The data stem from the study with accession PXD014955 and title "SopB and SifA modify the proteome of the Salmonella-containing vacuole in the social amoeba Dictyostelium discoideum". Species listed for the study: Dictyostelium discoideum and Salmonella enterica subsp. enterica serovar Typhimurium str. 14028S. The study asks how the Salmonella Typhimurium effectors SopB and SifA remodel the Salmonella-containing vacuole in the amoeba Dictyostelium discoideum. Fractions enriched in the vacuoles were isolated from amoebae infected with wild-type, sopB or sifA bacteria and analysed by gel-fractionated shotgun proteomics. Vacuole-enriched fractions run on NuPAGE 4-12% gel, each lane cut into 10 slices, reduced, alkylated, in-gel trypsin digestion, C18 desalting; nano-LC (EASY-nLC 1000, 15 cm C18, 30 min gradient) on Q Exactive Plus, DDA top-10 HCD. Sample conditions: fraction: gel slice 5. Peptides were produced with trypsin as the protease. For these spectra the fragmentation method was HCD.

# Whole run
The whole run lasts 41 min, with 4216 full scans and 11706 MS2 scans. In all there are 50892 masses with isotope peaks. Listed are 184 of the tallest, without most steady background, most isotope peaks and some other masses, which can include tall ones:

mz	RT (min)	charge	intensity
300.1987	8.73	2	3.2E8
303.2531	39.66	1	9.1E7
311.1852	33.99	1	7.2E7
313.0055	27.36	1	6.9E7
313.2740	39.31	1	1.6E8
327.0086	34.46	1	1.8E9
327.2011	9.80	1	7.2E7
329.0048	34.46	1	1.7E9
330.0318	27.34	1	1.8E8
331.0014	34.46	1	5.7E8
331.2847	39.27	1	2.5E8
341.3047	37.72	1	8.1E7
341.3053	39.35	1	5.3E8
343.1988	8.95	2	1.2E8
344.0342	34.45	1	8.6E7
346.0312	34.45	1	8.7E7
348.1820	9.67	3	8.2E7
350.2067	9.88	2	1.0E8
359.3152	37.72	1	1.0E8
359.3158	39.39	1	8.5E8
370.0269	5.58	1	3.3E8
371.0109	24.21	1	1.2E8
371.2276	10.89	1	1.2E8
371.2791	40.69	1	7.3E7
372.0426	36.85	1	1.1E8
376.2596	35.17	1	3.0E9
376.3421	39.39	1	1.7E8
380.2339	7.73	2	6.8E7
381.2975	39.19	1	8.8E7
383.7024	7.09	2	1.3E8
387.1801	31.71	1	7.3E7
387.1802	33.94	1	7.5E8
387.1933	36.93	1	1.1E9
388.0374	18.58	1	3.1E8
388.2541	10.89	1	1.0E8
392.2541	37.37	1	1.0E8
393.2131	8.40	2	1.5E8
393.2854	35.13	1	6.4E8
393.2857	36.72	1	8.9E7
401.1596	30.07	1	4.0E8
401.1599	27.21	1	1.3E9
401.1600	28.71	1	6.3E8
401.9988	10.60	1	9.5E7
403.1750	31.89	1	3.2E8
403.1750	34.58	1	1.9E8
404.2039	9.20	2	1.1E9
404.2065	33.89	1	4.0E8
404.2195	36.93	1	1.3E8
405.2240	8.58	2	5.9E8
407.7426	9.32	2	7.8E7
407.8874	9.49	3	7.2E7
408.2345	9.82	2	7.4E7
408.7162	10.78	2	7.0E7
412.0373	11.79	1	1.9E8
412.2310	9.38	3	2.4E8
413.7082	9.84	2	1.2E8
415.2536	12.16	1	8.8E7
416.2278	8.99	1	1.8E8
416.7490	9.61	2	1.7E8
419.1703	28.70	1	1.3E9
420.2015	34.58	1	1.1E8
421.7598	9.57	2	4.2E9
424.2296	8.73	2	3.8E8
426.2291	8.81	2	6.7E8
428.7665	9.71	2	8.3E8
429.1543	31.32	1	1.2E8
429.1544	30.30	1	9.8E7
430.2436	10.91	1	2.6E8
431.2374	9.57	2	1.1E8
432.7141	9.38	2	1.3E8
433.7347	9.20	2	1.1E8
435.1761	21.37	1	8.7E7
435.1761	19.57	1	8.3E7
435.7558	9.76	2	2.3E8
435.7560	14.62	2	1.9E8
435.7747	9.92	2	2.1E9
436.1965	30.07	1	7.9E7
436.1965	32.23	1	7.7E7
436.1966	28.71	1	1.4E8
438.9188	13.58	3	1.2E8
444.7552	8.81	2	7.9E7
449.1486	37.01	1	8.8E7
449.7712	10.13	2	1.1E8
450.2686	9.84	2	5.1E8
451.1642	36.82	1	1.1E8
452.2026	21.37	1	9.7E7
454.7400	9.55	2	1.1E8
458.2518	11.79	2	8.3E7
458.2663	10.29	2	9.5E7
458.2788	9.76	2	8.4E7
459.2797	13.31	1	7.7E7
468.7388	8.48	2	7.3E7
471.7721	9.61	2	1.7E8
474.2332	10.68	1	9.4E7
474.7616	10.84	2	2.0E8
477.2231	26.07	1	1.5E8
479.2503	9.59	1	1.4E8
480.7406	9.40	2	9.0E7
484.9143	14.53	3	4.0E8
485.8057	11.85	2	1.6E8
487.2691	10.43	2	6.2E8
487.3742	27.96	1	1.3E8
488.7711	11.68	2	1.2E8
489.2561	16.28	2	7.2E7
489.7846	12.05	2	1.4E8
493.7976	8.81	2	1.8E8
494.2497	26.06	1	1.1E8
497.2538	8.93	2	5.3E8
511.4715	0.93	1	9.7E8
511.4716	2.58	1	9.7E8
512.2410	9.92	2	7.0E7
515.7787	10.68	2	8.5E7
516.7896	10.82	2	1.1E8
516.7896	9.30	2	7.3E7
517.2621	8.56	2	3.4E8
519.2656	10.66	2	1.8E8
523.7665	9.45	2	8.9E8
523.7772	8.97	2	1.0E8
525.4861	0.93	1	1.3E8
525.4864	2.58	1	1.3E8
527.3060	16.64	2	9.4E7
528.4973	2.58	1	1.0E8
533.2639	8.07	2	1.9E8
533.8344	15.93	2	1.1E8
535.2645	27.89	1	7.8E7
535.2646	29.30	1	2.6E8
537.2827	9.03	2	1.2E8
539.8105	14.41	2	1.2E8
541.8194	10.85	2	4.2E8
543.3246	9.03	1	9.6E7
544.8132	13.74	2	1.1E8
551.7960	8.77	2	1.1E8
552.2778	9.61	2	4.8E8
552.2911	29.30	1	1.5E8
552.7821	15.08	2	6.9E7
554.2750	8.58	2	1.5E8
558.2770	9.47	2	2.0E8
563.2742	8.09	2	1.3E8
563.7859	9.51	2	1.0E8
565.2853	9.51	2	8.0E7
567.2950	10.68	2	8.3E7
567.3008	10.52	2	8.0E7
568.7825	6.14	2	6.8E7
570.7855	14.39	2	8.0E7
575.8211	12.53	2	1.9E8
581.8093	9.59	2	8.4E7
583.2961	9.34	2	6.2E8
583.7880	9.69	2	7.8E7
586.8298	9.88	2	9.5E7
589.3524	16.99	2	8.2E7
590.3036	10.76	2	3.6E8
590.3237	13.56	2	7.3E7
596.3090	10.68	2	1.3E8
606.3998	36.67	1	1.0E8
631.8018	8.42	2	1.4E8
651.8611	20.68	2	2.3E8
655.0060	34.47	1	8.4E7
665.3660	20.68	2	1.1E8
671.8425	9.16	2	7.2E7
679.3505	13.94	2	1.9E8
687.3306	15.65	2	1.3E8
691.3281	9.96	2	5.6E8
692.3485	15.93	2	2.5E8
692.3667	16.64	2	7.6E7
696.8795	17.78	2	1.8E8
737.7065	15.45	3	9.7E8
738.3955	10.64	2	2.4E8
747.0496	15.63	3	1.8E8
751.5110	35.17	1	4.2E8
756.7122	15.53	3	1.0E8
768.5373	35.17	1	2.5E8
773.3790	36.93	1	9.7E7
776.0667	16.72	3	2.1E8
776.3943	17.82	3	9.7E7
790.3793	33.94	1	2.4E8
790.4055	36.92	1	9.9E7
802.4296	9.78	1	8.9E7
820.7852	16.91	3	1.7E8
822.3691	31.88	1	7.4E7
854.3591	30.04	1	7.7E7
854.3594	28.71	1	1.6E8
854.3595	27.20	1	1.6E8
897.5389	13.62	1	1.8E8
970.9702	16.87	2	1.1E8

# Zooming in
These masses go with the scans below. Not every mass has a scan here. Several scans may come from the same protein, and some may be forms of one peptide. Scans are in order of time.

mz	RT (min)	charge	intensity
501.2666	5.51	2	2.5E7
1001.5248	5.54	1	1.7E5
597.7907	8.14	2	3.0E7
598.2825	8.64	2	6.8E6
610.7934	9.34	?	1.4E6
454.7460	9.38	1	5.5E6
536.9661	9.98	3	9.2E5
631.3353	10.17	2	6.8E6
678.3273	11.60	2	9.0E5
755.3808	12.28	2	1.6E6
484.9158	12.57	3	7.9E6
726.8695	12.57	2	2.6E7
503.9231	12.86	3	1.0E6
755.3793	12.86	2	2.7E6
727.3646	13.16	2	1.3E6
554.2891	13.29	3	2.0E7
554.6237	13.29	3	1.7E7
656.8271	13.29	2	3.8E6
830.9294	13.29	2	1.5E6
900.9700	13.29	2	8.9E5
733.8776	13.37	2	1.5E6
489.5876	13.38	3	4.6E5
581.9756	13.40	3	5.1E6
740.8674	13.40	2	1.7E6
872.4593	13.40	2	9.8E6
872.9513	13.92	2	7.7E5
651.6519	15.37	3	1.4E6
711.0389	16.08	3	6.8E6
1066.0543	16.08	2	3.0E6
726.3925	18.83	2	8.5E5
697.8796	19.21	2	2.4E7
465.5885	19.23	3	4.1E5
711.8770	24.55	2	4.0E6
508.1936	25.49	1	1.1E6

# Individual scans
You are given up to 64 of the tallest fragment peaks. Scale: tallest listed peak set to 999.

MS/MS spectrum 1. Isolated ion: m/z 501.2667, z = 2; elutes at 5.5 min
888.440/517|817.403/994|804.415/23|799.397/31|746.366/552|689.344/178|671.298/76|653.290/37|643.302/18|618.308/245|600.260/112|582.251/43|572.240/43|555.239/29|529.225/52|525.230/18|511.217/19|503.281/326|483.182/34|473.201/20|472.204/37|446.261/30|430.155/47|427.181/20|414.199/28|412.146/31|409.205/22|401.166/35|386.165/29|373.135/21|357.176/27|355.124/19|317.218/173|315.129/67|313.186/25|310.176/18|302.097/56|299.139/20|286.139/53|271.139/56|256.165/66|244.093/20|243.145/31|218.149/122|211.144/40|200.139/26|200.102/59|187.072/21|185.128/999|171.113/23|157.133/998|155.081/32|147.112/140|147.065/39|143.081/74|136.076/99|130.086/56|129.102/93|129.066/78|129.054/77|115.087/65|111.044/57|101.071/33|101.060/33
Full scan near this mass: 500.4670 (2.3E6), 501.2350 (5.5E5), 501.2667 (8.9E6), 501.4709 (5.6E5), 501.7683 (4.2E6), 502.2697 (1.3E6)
ID: IAAGADGEVAK (99%)
Protein: Dihydrolipoyl dehydrogenase, mitochondrial (lpd, Q54EW8)
Marked peaks:
101.07  int. AG-CO
115.09  int. AA-CO
129.07  int. AG
129.10  y1-H2O
130.09  y1-NH3
143.08  int. AA
147.11  y1
157.13  a2
171.11  int. VA
185.13  b2
187.07  int. AD
200.10  int. AAG
200.14  y2-H2O
218.15  y2
244.09  int. GAD
256.17  b3
271.14  int. AAGA
286.14  int. GEV
302.10  int. DGE
313.19  b4
315.13  int. AGAD
317.22  y3
357.18  int. GEVA
373.14  int. ADGE
401.17  int. DGEV
409.21  y9 2+
446.26  y4
503.28  y5
618.31  y6
689.34  y7
746.37  y8
799.40  y9-H2O
817.40  y9
888.44  y10

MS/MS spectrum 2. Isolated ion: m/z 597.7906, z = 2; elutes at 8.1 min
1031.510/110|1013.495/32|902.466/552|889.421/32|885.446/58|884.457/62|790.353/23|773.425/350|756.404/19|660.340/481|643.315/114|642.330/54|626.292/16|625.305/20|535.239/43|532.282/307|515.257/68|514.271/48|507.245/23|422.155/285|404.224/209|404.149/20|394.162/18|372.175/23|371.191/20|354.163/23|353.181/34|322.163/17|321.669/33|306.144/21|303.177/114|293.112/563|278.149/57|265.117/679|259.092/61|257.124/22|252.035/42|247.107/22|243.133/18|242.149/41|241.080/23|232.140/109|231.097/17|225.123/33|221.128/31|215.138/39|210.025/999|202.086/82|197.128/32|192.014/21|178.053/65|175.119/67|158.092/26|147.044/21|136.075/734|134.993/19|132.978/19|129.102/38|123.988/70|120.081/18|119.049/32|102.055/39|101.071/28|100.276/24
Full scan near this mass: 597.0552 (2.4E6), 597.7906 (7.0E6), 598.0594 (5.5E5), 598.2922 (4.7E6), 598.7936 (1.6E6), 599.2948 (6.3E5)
ID: YEELQQTAGR (99%)
Protein: Keratin, type II cytoskeletal 5 (KRT5, P13647, Homo sapiens) (or a close relative), a common contaminant
Marked peaks:
101.07  Q immonium
102.06  E immonium
136.08  Y immonium
158.09  y1-NH3
175.12  y1
215.14  int. EL-CO
225.12  int. EL-H2O
231.10  int. EE-CO
232.14  y2
241.08  int. EE-H2O
242.15  int. LQ
243.13  int. EL
257.12  int. QQ
259.09  int. EE
265.12  a2
293.11  b2
303.18  y3
321.67  y6-H2O 2+
322.16  y6-NH3 2+
353.18  int. ELQ-H2O
354.16  int. EEL-H2O
371.19  int. ELQ
372.18  int. EEL
394.16  a3
404.22  y4
422.16  b3
507.25  a4
514.27  y5-H2O
515.26  y5-NH3
532.28  y5
535.24  b4
642.33  y6-H2O
643.32  y6-NH3
660.34  y6
756.40  y7-NH3
773.43  y7
884.46  y8-H2O
885.45  y8-NH3
902.47  y8
1013.50  y9-H2O
1031.51  y9

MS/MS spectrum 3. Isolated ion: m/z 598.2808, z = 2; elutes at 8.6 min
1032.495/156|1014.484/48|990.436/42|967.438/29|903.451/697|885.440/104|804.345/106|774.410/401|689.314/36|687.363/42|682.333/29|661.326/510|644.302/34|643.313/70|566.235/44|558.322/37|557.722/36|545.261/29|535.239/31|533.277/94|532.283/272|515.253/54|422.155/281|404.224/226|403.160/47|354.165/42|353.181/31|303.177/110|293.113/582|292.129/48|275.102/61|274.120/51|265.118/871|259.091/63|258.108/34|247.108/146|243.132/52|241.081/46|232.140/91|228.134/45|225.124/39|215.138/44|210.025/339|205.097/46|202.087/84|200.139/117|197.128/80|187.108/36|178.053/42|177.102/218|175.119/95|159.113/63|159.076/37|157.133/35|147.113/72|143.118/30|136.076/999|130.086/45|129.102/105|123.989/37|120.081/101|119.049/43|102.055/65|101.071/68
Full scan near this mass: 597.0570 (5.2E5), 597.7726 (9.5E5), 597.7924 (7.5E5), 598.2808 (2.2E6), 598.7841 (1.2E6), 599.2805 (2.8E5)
Compared with scan 2, this peptide measures about 0.98 Da heavier. The peaks in common include that scan's b2, b3, b4, y1, y2, y3, y4 and y5. Moved by the same mass: that scan's y6 to 661.33, y7 to 774.41, y8 to 903.45, y9 to 1032.50.
ID: YEELQ(deam)QTAGR (95%)
Protein: Keratin, type II cytoskeletal 5 (KRT5, P13647, Homo sapiens) (or a close relative), a common contaminant
Marked peaks:
101.07  Q immonium
102.06  E immonium
136.08  Y immonium
175.12  y1
215.14  int. EL-CO
225.12  int. EL-H2O
232.14  y2
241.08  int. EE-H2O
243.13  int. EL
258.11  int. Q(deam)Q
259.09  int. EE
265.12  a2
275.10  b2-H2O
293.11  b2
303.18  y3
404.22  y4
422.16  b3
515.25  y5-NH3
532.28  y5
535.24  b4
643.31  y6-H2O
644.30  y6-NH3
661.33  y6
774.41  y7
885.44  y8-H2O
903.45  y8
1014.48  y9-H2O
1032.50  y9

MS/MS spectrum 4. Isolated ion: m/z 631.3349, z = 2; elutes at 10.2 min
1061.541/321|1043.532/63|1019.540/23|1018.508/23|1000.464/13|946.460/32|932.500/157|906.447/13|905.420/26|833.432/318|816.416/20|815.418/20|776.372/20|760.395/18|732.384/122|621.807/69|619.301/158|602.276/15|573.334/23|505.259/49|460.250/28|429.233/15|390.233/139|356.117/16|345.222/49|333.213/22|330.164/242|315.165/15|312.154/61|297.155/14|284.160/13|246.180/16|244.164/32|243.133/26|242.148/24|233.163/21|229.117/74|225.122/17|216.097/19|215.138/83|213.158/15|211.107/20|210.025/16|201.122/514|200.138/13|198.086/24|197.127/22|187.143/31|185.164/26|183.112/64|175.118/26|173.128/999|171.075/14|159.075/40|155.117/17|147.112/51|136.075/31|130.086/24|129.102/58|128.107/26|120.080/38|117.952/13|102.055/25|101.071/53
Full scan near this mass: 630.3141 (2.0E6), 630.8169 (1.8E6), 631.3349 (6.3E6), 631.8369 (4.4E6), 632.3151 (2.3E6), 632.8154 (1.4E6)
ID: TVEVTLNDGSVK (99%)
Protein: Dihydrolipoyl dehydrogenase, mitochondrial (lpd, Q54EW8)
Marked peaks:
102.06  E immonium
129.10  y1-H2O
130.09  y1-NH3
147.11  y1
173.13  a2
183.11  b2-H2O
187.14  int. TL-CO
197.13  int. TL-H2O
201.12  b2
211.11  int. VE-H2O
215.14  int. TL
229.12  int. VE
246.18  y2
312.15  b3-H2O
330.16  b3
333.21  y3
390.23  y4
429.23  b4
505.26  y5
602.28  y6-NH3
619.30  y6
732.38  y7
815.42  y8-H2O
816.42  y8-H2O isotope
833.43  y8
932.50  y9
1043.53  y10-H2O
1061.54  y10

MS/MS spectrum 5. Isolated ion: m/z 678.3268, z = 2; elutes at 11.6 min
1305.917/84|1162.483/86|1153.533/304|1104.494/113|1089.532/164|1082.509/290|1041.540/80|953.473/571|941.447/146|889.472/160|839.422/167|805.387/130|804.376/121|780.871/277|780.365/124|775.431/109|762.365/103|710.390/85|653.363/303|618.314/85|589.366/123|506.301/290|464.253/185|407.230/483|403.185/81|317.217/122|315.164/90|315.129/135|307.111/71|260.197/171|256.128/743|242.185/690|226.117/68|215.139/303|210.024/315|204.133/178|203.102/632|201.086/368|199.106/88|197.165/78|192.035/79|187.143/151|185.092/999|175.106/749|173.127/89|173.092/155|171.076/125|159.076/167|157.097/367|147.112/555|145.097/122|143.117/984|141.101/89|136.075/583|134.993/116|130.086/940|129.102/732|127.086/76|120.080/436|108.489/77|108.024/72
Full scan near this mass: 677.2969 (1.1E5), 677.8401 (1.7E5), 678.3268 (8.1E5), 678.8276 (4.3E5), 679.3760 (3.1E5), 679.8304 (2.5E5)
ID: TTAENE(cam)FVM(ox)LK (75%)
Protein: Keratin, type II cytoskeletal 5 (KRT5, P13647, Homo sapiens) (or a close relative), a common contaminant, if the peptide is right
Marked peaks:
120.08  F immonium
129.10  y1-H2O
130.09  y1-NH3
145.10  int. TA-CO
147.11  y1
173.09  int. TA
175.11  a2
185.09  b2-H2O
201.09  int. AE
203.10  b2
242.19  y2-H2O
256.13  b3-H2O
260.20  y2
315.13  int. AEN
403.19  b4
407.23  y3
506.30  y4
589.37  y5-CH4SO
653.36  y5
775.43  y6-CH4SO
839.42  y6
889.47  y7-CH4SO
953.47  y7
1082.51  y8
1153.53  y9

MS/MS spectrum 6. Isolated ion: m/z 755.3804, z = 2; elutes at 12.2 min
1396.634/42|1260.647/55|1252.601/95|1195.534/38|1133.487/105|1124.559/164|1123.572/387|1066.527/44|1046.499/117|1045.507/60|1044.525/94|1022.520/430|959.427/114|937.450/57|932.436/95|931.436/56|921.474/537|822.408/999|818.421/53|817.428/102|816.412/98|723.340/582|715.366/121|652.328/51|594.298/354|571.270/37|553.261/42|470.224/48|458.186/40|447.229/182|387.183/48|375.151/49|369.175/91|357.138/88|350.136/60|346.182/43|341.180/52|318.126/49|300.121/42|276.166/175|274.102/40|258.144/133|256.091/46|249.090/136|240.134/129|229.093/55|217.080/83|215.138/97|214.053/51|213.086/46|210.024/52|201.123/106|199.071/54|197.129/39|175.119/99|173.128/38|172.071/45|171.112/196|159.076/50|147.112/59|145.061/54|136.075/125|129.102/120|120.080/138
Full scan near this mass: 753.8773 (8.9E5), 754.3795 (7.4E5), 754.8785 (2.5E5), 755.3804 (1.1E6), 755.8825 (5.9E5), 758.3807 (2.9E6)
ID: unidentified

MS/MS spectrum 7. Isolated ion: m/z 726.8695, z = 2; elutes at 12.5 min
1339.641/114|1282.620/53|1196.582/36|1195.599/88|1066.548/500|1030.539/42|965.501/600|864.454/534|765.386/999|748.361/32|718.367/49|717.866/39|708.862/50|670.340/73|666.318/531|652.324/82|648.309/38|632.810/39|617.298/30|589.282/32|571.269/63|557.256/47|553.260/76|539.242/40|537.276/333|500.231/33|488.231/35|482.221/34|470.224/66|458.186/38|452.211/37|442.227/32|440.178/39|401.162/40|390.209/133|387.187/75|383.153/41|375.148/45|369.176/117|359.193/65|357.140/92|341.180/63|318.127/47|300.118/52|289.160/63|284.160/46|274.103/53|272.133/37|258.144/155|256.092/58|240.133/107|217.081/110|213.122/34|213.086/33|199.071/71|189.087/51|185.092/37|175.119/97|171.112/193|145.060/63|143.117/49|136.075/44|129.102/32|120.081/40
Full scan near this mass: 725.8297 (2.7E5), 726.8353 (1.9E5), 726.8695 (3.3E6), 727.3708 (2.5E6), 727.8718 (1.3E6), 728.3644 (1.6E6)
ID: LGSETTVVEFTNR (99%)
Protein: Dihydrolipoyl dehydrogenase, mitochondrial (lpd, Q54EW8)
Marked peaks:
120.08  F immonium
143.12  a2
145.06  int. GS
171.11  b2
175.12  y1
189.09  int. SE-CO
199.07  int. SE-H2O
217.08  int. SE
240.13  b3-H2O
256.09  int. GSE-H2O
258.14  b3
272.13  y2-NH3
274.10  int. GSE
289.16  y2
300.12  int. SET-H2O
318.13  int. SET
359.19  a4
369.18  b4-H2O
375.15  int. GSET
387.19  b4
390.21  y3
470.22  b5-H2O
488.23  b5
537.28  y4
571.27  b6-H2O
589.28  b6
632.81  y11-H2O 2+
648.31  y5-H2O
666.32  y5
717.87  precursor-H2O 2+
718.37  precursor-H2O 2+ isotope
748.36  y6-NH3
765.39  y6
864.45  y7
965.50  y8
1066.55  y9
1195.60  y10
1282.62  y11
1339.64  y12

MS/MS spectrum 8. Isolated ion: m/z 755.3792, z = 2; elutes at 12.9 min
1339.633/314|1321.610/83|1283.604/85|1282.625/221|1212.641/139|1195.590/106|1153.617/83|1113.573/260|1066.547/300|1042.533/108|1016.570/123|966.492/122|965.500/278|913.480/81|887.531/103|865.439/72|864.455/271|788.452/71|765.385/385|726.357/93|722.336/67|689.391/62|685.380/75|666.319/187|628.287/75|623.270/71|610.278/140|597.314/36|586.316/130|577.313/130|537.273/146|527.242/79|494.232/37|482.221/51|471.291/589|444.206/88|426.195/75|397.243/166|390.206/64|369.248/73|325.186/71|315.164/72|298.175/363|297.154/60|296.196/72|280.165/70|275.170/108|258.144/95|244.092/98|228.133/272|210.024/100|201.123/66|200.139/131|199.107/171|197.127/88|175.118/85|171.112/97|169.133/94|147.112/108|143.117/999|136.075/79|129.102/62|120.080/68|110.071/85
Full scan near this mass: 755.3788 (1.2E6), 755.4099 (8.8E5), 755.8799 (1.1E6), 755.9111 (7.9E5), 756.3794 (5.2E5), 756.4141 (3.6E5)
Compared with scan 7, the neutral mass is about 57.02 Da heavier. Recurring here: that scan's y5, y6, y7, y8, y9, y10, y11 and y12. Shifted by that mass: scan 7's b2 to 228.13, b3 to 315.16, b4 to 444.21.
ID: (cam)-LGSETTVVEFTNR (85%)
Protein: Dihydrolipoyl dehydrogenase, mitochondrial (lpd, Q54EW8)
Marked peaks:
120.08  F immonium
143.12  a1
171.11  b1
175.12  y1
200.14  a2
201.12  int. TV
228.13  b2
297.15  b3-H2O
315.16  b3
390.21  y3
426.20  b4-H2O
444.21  b4
527.24  b5-H2O
537.27  y4
628.29  b6-H2O
666.32  y5
765.39  y6
864.46  y7
965.50  y8
1066.55  y9
1195.59  y10
1282.63  y11
1339.63  y12

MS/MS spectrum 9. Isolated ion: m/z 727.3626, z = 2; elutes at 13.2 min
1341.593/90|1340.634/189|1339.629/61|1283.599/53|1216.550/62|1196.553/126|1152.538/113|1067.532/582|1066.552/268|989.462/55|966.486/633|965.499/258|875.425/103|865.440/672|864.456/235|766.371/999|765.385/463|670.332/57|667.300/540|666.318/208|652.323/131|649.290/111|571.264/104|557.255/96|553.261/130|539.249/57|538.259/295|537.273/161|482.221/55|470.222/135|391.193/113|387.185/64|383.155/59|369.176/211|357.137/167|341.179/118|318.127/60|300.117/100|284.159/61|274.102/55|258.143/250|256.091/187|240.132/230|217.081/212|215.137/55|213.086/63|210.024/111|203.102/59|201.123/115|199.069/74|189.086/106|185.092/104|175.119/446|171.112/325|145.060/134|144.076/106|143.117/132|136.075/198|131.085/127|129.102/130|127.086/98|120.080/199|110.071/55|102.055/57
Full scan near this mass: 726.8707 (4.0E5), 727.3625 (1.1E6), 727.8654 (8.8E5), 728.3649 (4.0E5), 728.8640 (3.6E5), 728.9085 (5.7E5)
Relative to scan 7, this peptide measures about 0.99 Da heavier. Recurring here: that scan's b2, b3, b4 and y1. Shifted by that mass: that scan's y3 to 391.19, y4 to 538.26, y5 to 667.30, y6 to 766.37, y7 to 865.44.
ID: LGSETTVVEFTN(deam)R (98%)
Protein: Dihydrolipoyl dehydrogenase, mitochondrial (lpd, Q54EW8)
Marked peaks:
102.06  E immonium
120.08  F immonium
143.12  a2
145.06  int. GS
171.11  b2
175.12  y1
185.09  int. TT-H2O
189.09  int. SE-CO
199.07  int. SE-H2O
201.12  int. TV
203.10  int. TT
217.08  int. SE
240.13  b3-H2O
256.09  int. GSE-H2O
258.14  b3
274.10  int. GSE
300.12  int. SET-H2O
318.13  int. SET
369.18  b4-H2O
387.19  b4
391.19  y3
470.22  b5-H2O
538.26  y4
571.26  b6-H2O
649.29  y5-H2O
667.30  y5
670.33  b7-H2O
766.37  y6
865.44  y7
966.49  y8
1067.53  y9
1283.60  y11
1340.63  y12

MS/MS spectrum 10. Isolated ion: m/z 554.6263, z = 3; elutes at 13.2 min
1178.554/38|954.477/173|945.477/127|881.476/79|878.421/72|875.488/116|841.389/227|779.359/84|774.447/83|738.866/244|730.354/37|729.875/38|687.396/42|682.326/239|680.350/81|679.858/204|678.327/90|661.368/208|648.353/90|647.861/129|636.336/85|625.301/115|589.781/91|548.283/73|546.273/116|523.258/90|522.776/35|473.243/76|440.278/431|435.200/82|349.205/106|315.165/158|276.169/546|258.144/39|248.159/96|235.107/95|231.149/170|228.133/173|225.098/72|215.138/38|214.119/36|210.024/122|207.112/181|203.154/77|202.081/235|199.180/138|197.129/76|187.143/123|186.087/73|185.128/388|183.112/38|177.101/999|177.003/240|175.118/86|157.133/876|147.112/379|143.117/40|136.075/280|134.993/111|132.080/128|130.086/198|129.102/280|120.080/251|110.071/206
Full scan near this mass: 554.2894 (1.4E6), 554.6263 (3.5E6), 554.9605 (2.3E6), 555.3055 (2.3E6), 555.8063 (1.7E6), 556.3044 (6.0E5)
ID: ALLNASHLYEEATTK with an M+1 precursor (99%)
Protein: Dihydrolipoyl dehydrogenase, mitochondrial (lpd, Q54EW8)
Marked peaks:
110.07  H immonium
129.10  y1-H2O
130.09  y1-NH3
136.08  Y immonium
147.11  y1
157.13  a2
185.13  b2
248.16  y2
349.21  y3
546.27  y9 2+
548.28  precursor-H2O 3+
589.78  y10 2+
625.30  y11 2+
678.33  y6
682.33  y12 2+
730.35  y13-NH3 2+
738.87  y13 2+
841.39  y7
954.48  y8
1178.55  y10

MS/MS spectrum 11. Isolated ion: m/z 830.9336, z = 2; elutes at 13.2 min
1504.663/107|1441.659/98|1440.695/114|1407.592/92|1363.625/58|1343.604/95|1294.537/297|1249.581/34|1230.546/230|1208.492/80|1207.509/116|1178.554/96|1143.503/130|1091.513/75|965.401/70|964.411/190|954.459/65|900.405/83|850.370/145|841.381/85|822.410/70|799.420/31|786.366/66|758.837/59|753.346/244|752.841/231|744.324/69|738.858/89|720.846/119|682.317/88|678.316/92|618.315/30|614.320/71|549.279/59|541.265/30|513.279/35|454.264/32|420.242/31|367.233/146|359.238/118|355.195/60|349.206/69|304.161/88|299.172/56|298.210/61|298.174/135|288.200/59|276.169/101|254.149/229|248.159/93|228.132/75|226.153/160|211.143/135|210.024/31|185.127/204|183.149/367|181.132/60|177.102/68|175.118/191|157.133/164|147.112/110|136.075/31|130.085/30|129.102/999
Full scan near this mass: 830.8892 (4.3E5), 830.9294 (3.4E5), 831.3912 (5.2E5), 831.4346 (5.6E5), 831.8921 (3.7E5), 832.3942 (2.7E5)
ID: ALLNASHLYEEATTK (99%)
Protein: Dihydrolipoyl dehydrogenase, mitochondrial (lpd, Q54EW8)
Marked peaks:
129.10  y1-H2O
130.09  y1-NH3
136.08  Y immonium
147.11  y1
157.13  a2
185.13  b2
248.16  y2
298.21  b3
349.21  y3
420.24  y4
549.28  y5
678.32  y6
682.32  y12 2+
738.86  y13 2+
822.41  precursor-NH3 2+
841.38  y7
954.46  y8
1091.51  y9
1178.55  y10
1249.58  y11
1363.63  y12

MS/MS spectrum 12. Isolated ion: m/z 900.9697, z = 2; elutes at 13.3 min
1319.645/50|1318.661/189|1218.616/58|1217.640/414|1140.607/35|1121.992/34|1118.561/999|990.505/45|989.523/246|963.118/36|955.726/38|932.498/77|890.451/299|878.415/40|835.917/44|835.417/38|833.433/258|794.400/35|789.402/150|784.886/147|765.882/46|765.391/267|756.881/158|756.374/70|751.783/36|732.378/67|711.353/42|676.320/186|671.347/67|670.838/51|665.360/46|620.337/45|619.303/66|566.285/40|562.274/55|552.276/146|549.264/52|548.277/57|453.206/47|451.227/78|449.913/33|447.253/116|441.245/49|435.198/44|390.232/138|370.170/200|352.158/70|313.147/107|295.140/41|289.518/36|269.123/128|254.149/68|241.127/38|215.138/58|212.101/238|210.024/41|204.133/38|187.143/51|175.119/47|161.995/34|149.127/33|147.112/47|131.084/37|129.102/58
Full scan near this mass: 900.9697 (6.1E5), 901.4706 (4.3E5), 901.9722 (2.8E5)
ID: ITGPNTVEVTLND(cam)GSVK (65%)
Protein: Dihydrolipoyl dehydrogenase, mitochondrial (lpd, Q54EW8), if the peptide is right
Marked peaks:
129.10  y1-H2O
147.11  y1
187.14  a2
212.10  int. PN
215.14  b2
254.15  b3-H2O
269.12  int. GPN
295.14  int. PNT-H2O
313.15  int. PNT
370.17  int. TGPN
390.23  y4
562.27  y5
566.29  b6-H2O
665.36  b7-H2O
676.32  y6
756.37  y14-H2O 2+
756.88  y14-NH3 2+
765.39  y14 2+
784.89  y15-H2O 2+
789.40  y7
794.40  b8-H2O
835.42  y16-H2O 2+
835.92  y16-NH3 2+
890.45  y8
989.52  y9
1118.56  y10
1217.64  y11
1318.66  y12

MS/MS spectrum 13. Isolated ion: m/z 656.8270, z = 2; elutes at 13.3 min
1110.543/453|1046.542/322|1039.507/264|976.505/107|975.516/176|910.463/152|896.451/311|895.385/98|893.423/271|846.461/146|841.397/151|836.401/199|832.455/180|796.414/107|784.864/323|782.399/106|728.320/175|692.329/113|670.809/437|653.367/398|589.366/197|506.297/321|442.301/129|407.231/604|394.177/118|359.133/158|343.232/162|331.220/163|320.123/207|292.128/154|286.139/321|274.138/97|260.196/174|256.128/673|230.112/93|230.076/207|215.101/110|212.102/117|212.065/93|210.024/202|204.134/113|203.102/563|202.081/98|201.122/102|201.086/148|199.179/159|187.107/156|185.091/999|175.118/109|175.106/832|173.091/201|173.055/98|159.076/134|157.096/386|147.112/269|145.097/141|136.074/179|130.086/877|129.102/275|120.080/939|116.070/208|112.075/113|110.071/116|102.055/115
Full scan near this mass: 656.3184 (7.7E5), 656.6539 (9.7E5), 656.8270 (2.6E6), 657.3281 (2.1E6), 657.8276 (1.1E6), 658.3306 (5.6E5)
ID: TTAENE(me)FVM(ox)LK (50%); else TTAE(me)NEFVM(ox)LK (40%)
Protein: Keratin, type II cytoskeletal 5 (KRT5, P13647, Homo sapiens) (or a close relative), a common contaminant
Marked peaks (first sequence):
102.06  E immonium
120.08  F immonium
129.10  y1-H2O
130.09  y1-NH3
145.10  int. TA-CO
147.11  y1
173.09  int. TA
175.11  a2
185.09  b2-H2O
201.09  int. AE
203.10  b2
256.13  b3-H2O
260.20  y2
274.14  b3
343.23  y3-CH4SO
394.18  int. FVM(ox)
407.23  y3
442.30  y4-CH4SO
506.30  y4
589.37  y5-CH4SO
653.37  y5
796.41  y6
846.46  y7-CH4SO
910.46  y7
975.52  y8-CH4SO
1039.51  y8
1046.54  y9-CH4SO
1110.54  y9

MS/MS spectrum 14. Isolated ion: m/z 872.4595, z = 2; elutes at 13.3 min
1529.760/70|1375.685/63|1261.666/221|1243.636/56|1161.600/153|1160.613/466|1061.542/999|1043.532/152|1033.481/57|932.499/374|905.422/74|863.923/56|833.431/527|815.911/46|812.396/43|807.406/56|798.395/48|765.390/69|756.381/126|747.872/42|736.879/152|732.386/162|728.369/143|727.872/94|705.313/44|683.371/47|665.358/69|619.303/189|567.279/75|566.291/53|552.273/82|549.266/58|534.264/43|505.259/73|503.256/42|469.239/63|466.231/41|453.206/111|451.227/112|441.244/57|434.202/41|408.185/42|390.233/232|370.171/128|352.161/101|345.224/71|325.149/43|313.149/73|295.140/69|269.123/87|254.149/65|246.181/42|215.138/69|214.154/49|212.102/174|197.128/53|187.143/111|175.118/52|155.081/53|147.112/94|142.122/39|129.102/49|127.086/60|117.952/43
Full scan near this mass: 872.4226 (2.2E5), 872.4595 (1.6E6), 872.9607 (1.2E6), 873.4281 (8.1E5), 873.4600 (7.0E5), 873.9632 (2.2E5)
Compared with scan 4, this peptide measures about 482.25 Da heavier. The peaks in common include scan 4's y2, y4, y5, y6, y7, y8, y9 and y10. Shifted by that mass: scan 4's b2 to 683.37 (b7 here).
ID: ITGPNTVEVTLNDGSVK (99%)
Protein: Dihydrolipoyl dehydrogenase, mitochondrial (lpd, Q54EW8)
Marked peaks:
127.09  int. GP-CO
129.10  y1-H2O
147.11  y1
155.08  int. GP
187.14  a2
197.13  b2-H2O
212.10  int. PN
215.14  b2
246.18  y2
254.15  b3-H2O
269.12  int. GPN
295.14  int. PNT-H2O
313.15  int. PNT
370.17  int. TGPN
390.23  y4
466.23  b5-NH3
505.26  y5
566.29  b6-H2O
567.28  b6-NH3
619.30  y6
665.36  b7-H2O
683.37  b7
727.87  y14-H2O 2+
728.37  y14-NH3 2+
732.39  y7
736.88  y14 2+
756.38  y15-H2O 2+
765.39  y15 2+
807.41  y16-NH3 2+
815.91  y16 2+
833.43  y8
932.50  y9
1043.53  y10-H2O
1061.54  y10
1160.61  y11
1243.64  y12-H2O
1261.67  y12
1529.76  y15

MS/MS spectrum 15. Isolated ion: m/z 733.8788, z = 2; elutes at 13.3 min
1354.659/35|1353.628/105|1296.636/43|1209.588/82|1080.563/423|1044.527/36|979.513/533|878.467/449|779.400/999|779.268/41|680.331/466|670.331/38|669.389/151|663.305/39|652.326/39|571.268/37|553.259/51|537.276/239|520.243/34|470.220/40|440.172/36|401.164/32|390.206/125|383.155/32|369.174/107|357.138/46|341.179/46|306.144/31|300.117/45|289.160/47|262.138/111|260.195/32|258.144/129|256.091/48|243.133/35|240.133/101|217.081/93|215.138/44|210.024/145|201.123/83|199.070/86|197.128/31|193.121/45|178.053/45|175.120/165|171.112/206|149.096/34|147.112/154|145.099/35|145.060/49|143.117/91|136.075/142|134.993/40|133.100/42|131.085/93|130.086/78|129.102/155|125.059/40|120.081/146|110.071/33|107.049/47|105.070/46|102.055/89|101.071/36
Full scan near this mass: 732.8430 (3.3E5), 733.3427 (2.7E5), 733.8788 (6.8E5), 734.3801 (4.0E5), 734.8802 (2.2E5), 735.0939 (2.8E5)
Compared with scan 7, the neutral mass is about 14.02 Da heavier. Shared peaks include that scan's b2, b3, y1, y2, y3 and y4. Shifted by that mass: scan 7's y5 to 680.33, y6 to 779.40, y7 to 878.47, y8 to 979.51, y9 to 1080.56.
ID: LGSETTVVE(me)FTNR (90%)
Protein: Dihydrolipoyl dehydrogenase, mitochondrial (lpd, Q54EW8)
Marked peaks:
102.06  E immonium
120.08  F immonium
143.12  a2
145.06  int. GS
171.11  b2
175.12  y1
199.07  int. SE-H2O
201.12  int. TV
215.14  int. VE(me)-CO
217.08  int. SE
240.13  b3-H2O
243.13  int. VE(me)
258.14  b3
289.16  y2
369.17  b4-H2O
390.21  y3
470.22  b5-H2O
520.24  y4-NH3
537.28  y4
571.27  b6-H2O
663.31  y5-NH3
670.33  b7-H2O
680.33  y5
779.40  y6
878.47  y7
979.51  y8
1080.56  y9
1296.64  y11

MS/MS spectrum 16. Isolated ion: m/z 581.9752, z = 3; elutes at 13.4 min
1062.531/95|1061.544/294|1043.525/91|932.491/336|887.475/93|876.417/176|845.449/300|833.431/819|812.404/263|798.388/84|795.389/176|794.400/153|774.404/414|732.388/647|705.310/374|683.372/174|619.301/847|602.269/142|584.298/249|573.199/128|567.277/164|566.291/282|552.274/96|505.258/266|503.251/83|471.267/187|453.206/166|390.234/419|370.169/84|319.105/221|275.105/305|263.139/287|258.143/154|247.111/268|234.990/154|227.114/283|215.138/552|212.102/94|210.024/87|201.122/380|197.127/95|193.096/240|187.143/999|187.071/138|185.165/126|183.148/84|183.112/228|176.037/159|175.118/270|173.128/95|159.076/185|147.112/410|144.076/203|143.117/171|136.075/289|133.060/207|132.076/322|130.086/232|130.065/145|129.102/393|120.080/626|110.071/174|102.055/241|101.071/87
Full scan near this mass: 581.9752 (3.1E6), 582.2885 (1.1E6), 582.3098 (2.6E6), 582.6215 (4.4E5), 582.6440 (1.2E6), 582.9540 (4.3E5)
The same neutral mass as scan 14, in a different charge state and at about the same time. The peaks in common include scan 14's y1, y4, y5, y6, y7, y8, y9 and y10.
ID: ITGPNTVEVTLNDGSVK (99%)
Protein: Dihydrolipoyl dehydrogenase, mitochondrial (lpd, Q54EW8)
Marked peaks:
102.06  E immonium
129.10  y1-H2O
130.09  y1-NH3
147.11  y1
159.08  int. TG
173.13  int. TV-CO
183.11  int. TV-H2O
187.14  a2
197.13  b2-H2O
201.12  int. TV
212.10  int. PN
215.14  b2
370.17  int. TGPN
390.23  y4
505.26  y5
566.29  b6-H2O
567.28  b6-NH3
584.30  b6
602.27  y6-NH3
619.30  y6
683.37  b7
732.39  y7
794.40  b8-H2O
795.39  b8-NH3
812.40  b8
833.43  y8
932.49  y9
1043.53  y10-H2O
1061.54  y10

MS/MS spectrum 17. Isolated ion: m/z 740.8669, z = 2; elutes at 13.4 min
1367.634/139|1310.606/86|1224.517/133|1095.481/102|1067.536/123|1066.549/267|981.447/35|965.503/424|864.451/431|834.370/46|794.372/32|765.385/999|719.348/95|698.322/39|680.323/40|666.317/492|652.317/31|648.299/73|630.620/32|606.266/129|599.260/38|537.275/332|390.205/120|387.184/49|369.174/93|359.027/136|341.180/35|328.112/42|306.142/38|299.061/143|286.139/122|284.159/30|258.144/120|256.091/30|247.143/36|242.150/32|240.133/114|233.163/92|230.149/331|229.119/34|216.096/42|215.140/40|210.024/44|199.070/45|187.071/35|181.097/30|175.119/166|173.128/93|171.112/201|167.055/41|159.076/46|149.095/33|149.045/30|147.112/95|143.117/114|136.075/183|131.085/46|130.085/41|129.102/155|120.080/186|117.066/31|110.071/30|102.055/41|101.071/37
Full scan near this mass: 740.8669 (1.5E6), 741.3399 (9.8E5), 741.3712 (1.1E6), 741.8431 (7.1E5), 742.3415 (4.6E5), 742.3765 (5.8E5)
Against scan 7, the neutral mass is about 27.99 Da heavier. Recurring here: that scan's b4, y1, y3, y4, y5, y6, y7 and y8. Shifted by that mass: scan 7's y11 to 1310.61, y12 to 1367.63.
ID: LGSET(fo)TVVEFTNR (85%)
Protein: Dihydrolipoyl dehydrogenase, mitochondrial (lpd, Q54EW8)
Marked peaks:
102.06  E immonium
120.08  F immonium
143.12  a2
171.11  b2
175.12  y1
216.10  int. TN
229.12  int. VE
230.15  a3
240.13  b3-H2O
258.14  b3
369.17  b4-H2O
387.18  b4
390.21  y3
537.28  y4
599.26  b6-H2O
648.30  y5-H2O
666.32  y5
765.39  y6
864.45  y7
965.50  y8
1310.61  y11
1367.63  y12

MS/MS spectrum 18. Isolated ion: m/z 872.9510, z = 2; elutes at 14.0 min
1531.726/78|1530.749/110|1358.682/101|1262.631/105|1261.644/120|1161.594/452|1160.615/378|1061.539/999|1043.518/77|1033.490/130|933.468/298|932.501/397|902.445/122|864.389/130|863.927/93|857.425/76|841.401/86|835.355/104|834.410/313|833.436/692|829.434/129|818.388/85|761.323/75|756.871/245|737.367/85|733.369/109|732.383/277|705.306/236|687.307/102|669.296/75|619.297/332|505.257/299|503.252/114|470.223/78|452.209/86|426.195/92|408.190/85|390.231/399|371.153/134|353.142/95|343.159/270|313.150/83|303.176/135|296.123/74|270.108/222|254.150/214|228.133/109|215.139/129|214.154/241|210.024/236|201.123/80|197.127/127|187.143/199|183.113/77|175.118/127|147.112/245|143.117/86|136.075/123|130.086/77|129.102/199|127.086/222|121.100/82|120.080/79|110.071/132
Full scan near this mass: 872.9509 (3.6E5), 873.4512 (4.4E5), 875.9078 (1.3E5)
Compared with scan 14, this peptide measures about 0.98 Da heavier. The peaks in common include scan 14's y5, y6, y7, y8, y9, y10, y11 and y12. Moved by the same mass, divided by the ion's charge: that scan's y14 2+ to 737.37, y15 to 1530.75.
ID: ITGPN(deam)TVEVTLNDGSVK (90%)
Protein: Dihydrolipoyl dehydrogenase, mitochondrial (lpd, Q54EW8)
Marked peaks:
129.10  y1-H2O
130.09  y1-NH3
147.11  y1
183.11  int. TV-H2O
187.14  a2
197.13  b2-H2O
201.12  int. TV
215.14  b2
228.13  int. LN
254.15  b3-H2O
270.11  int. GPN(deam)
343.16  int. LND
371.15  int. TGPN(deam)
390.23  y4
505.26  y5
619.30  y6
732.38  y7
737.37  y14 2+
756.87  y15-H2O 2+
833.44  y8
863.93  precursor-H2O 2+
932.50  y9
1043.52  y10-H2O
1061.54  y10
1160.62  y11
1261.64  y12
1358.68  y13-H2O
1530.75  y15

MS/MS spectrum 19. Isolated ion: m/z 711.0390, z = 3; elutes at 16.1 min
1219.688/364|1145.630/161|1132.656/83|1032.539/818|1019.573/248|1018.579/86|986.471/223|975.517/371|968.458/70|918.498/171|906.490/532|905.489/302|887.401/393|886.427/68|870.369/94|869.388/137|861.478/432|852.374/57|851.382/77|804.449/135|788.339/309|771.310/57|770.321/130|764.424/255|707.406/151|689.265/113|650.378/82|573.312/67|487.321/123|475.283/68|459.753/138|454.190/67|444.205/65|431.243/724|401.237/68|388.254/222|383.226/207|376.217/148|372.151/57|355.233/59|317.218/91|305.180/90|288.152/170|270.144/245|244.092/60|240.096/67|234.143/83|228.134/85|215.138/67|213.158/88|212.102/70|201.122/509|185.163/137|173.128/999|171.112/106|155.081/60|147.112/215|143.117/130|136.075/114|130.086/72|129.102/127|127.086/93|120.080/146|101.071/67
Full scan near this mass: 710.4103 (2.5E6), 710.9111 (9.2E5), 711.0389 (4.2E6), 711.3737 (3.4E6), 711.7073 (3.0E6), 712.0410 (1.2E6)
ID: STEQQDVVVIGGGPGGYVAGIK (99%)
Protein: Dihydrolipoyl dehydrogenase, mitochondrial (lpd, Q54EW8)
Marked peaks:
101.07  Q immonium
127.09  int. GP-CO
129.10  y1-H2O
130.09  y1-NH3
136.08  Y immonium
143.12  int. IG-CO
147.11  y1
155.08  int. GP
171.11  int. IG
185.16  int. VI-CO
212.10  int. GGP
213.16  int. VI
228.13  int. IGG
244.09  int. QD
317.22  y3
372.15  int. QQD
388.25  y4
431.24  y9 2+
459.75  y10 2+
487.32  y5
573.31  y13 2+
650.38  y6
689.27  b6
707.41  y7
764.42  y8
770.32  b7-H2O
771.31  b7-NH3
788.34  b7
861.48  y9
869.39  b8-H2O
870.37  b8-NH3
887.40  b8
918.50  y10
968.46  b9-H2O
975.52  y11
986.47  b9
1032.54  y12
1145.63  y13

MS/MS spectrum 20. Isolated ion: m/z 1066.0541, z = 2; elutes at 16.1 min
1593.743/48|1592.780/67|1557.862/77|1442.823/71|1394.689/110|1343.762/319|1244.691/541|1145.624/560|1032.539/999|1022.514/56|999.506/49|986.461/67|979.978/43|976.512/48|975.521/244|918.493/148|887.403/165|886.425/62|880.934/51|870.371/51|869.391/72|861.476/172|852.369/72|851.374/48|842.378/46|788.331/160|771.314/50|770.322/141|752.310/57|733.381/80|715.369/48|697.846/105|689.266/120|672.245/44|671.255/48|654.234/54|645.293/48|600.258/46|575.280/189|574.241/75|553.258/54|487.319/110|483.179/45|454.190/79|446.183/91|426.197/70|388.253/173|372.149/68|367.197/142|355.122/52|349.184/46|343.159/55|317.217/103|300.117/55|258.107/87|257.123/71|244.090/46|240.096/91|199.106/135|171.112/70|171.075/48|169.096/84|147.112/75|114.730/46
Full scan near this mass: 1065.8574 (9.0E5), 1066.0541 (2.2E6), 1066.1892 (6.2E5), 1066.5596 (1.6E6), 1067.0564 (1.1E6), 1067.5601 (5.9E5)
The same neutral mass as scan 19, at another charge and at about the same time. The peaks in common include that scan's y3, y4, y5, y9, y10, y11, y12 and y13.
ID: STEQQDVVVIGGGPGGYVAGIK (99%)
Protein: Dihydrolipoyl dehydrogenase, mitochondrial (lpd, Q54EW8)
Marked peaks:
147.11  y1
171.08  b2-H2O
171.11  int. IG
240.10  int. EQ-H2O
244.09  int. QD
257.12  int. QQ
258.11  int. EQ
300.12  b3-H2O
317.22  y3
343.16  int. QDV
372.15  int. QQD
388.25  y4
446.18  b4
487.32  y5
574.24  b5
671.26  b6-H2O
672.25  b6-NH3
689.27  b6
770.32  b7-H2O
771.31  b7-NH3
788.33  b7
861.48  y9
869.39  b8-H2O
870.37  b8-NH3
887.40  b8
918.49  y10
975.52  y11
986.46  b9
1032.54  y12
1145.62  y13
1244.69  y14
1343.76  y15
1442.82  y16
1557.86  y17

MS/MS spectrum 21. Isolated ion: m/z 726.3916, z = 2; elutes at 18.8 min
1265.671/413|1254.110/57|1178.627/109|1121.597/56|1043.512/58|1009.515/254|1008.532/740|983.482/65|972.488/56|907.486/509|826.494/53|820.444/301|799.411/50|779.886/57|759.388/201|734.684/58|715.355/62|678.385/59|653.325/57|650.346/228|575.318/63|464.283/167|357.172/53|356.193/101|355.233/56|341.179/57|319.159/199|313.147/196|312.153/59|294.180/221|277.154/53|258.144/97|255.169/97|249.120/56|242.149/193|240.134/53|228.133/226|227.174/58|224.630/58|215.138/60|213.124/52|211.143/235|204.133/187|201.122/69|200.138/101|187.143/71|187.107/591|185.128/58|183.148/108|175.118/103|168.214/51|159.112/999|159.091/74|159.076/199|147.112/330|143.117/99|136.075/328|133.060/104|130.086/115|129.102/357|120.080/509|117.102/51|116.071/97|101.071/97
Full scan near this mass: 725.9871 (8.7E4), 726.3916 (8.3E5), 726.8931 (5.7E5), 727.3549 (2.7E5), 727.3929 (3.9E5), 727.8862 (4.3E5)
ID: SVSGLTSGIE(cam)GLFK (75%)
Protein: Dihydrolipoyl dehydrogenase, mitochondrial (lpd, Q54EW8), if the peptide is right
Marked peaks:
120.08  F immonium
129.10  y1-H2O
130.09  y1-NH3
147.11  y1
159.11  a2
187.11  b2
187.14  int. LT-CO
215.14  int. LT
240.13  int. SGL-H2O
258.14  int. SGL
277.15  y2-NH3
294.18  y2
313.15  b4-H2O
357.17  int. GIE(cam)
464.28  y4
650.35  y5
820.44  y7
907.49  y8
1008.53  y9
1178.63  y11
1265.67  y12

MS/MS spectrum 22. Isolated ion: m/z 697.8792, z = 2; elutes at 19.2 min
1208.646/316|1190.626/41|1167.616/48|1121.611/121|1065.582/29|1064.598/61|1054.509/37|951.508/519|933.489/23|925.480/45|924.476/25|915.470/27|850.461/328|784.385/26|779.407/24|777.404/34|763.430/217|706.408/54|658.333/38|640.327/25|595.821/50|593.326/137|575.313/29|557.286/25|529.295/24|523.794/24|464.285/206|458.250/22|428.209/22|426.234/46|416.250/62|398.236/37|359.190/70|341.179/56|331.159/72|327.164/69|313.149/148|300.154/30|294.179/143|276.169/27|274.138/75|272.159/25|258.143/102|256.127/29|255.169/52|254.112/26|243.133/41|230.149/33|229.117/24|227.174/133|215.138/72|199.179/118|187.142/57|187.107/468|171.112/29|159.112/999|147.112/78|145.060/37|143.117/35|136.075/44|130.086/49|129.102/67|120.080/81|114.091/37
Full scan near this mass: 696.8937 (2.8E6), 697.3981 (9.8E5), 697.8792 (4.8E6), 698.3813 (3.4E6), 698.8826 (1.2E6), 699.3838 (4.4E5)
ID: SVSGLTSGIEGLFK (99%)
Protein: Dihydrolipoyl dehydrogenase, mitochondrial (lpd, Q54EW8)
Marked peaks:
120.08  F immonium
129.10  y1-H2O
130.09  y1-NH3
143.12  int. GL-CO
145.06  int. SG
147.11  y1
159.11  a2
171.11  int. GL
187.11  b2
187.14  int. LT-CO
215.14  int. LT
243.13  int. IE
256.13  b3-H2O
258.14  int. SGL
272.16  int. GLT
274.14  b3
276.17  y2-H2O
294.18  y2
300.15  int. GIE
313.15  b4-H2O
331.16  b4
359.19  int. SGLT
426.23  b5-H2O
464.29  y4
523.79  y10-H2O 2+
575.31  y5-H2O
593.33  y5
595.82  y12-H2O 2+
706.41  y6
763.43  y7
850.46  y8
951.51  y9
1064.60  y10
1121.61  y11
1190.63  y12-H2O
1208.65  y12

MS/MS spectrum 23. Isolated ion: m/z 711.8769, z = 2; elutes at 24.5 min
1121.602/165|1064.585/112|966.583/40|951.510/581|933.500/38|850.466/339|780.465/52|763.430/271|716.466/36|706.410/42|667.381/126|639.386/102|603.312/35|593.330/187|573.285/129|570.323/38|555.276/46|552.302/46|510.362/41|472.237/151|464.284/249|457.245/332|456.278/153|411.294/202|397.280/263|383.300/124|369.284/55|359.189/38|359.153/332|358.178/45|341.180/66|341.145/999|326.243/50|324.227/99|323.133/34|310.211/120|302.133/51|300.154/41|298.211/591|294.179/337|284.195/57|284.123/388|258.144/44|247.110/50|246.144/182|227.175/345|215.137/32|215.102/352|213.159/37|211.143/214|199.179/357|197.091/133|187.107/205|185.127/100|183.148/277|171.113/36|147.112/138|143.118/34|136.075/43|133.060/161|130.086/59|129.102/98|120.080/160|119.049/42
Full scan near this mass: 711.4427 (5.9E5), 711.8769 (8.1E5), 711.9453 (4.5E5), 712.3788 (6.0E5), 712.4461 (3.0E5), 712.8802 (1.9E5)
Against scan 22, the neutral mass is about 28.00 Da heavier. Shared peaks include scan 22's y2, y4, y5, y6, y7, y8, y9 and y10. Moved by the same mass: scan 22's b2 to 215.10, b3 to 302.13, b4 to 359.15.
ID: (fo)-SVSGLTSGIEGLFK (90%)
Protein: Dihydrolipoyl dehydrogenase, mitochondrial (lpd, Q54EW8)
Marked peaks:
120.08  F immonium
129.10  y1-H2O
130.09  y1-NH3
143.12  int. GL-CO
147.11  y1
171.11  int. GL
187.11  a2
197.09  b2-H2O
215.10  b2
215.14  int. LT
258.14  int. SGL
284.12  b3-H2O
294.18  y2
300.15  int. GIE
302.13  b3
341.15  b4-H2O
359.15  b4
359.19  int. SGLT
464.28  y4
472.24  b5
552.30  y11-H2O 2+
555.28  b6-H2O
573.29  b6
593.33  y5
706.41  y6
763.43  y7
850.47  y8
933.50  y9-H2O
951.51  y9
1064.59  y10

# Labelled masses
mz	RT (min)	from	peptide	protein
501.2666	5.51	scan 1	IAAGADGEVAK	lpd
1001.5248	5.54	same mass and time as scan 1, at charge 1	IAAGADGEVAK	lpd
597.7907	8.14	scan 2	YEELQQTAGR	KRT5 of Homo sapiens (or a close relative), a contaminant
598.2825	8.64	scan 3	YEELQ(deam)QTAGR	KRT5 of Homo sapiens (or a close relative), a contaminant
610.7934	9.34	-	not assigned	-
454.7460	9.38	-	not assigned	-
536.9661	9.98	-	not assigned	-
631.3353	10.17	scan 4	TVEVTLNDGSVK	lpd
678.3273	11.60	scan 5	TTAENE(cam)FVM(ox)LK (uncertain)	KRT5 of Homo sapiens (or a close relative), a contaminant, if the peptide is right
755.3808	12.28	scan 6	not assigned	-
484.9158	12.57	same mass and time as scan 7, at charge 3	LGSETTVVEFTNR	lpd
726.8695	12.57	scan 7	LGSETTVVEFTNR	lpd
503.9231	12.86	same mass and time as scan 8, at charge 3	(cam)-LGSETTVVEFTNR	lpd
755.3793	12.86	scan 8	(cam)-LGSETTVVEFTNR	lpd
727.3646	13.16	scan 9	LGSETTVVEFTN(deam)R	lpd
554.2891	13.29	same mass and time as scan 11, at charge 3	ALLNASHLYEEATTK	lpd
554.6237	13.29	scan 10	ALLNASHLYEEATTK with an M+1 precursor	lpd
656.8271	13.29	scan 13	TTAENE(me)FVM(ox)LK (site uncertain)	KRT5 of Homo sapiens (or a close relative), a contaminant
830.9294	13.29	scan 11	ALLNASHLYEEATTK	lpd
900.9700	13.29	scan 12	ITGPNTVEVTLND(cam)GSVK (uncertain)	lpd, if the peptide is right
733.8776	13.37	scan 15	LGSETTVVE(me)FTNR	lpd
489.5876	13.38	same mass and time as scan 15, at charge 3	LGSETTVVE(me)FTNR	lpd
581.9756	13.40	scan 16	ITGPNTVEVTLNDGSVK	lpd
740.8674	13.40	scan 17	LGSET(fo)TVVEFTNR	lpd
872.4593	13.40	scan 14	ITGPNTVEVTLNDGSVK	lpd
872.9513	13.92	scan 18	ITGPN(deam)TVEVTLNDGSVK	lpd
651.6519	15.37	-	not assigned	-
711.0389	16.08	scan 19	STEQQDVVVIGGGPGGYVAGIK	lpd
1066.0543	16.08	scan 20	STEQQDVVVIGGGPGGYVAGIK	lpd
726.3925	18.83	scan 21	SVSGLTSGIE(cam)GLFK (uncertain)	lpd, if the peptide is right
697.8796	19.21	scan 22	SVSGLTSGIEGLFK	lpd
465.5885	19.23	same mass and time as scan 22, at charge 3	SVSGLTSGIEGLFK	lpd
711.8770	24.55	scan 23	(fo)-SVSGLTSGIEGLFK	lpd
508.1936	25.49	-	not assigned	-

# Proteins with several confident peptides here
- Scans 1, 4, 7, 8, 9, 10, 11, 14, 15, 16, 17, 18, 19, 20, 22 and 23: 7 peptides of Dihydrolipoyl dehydrogenase, mitochondrial (lpd, Q54EW8). These scans cover residues 19-40, 71-85, 110-123, 136-152 and 215-238 of its 488 residues. Scans 12 and 21 may belong here too.
- Scans 2, 3 and 13: 2 peptides of Keratin, type II cytoskeletal 5 (KRT5, P13647, Homo sapiens), a common contaminant. These scans cover residues 266-276 and 365-374 of its 590 residues. Scan 5 may belong here too.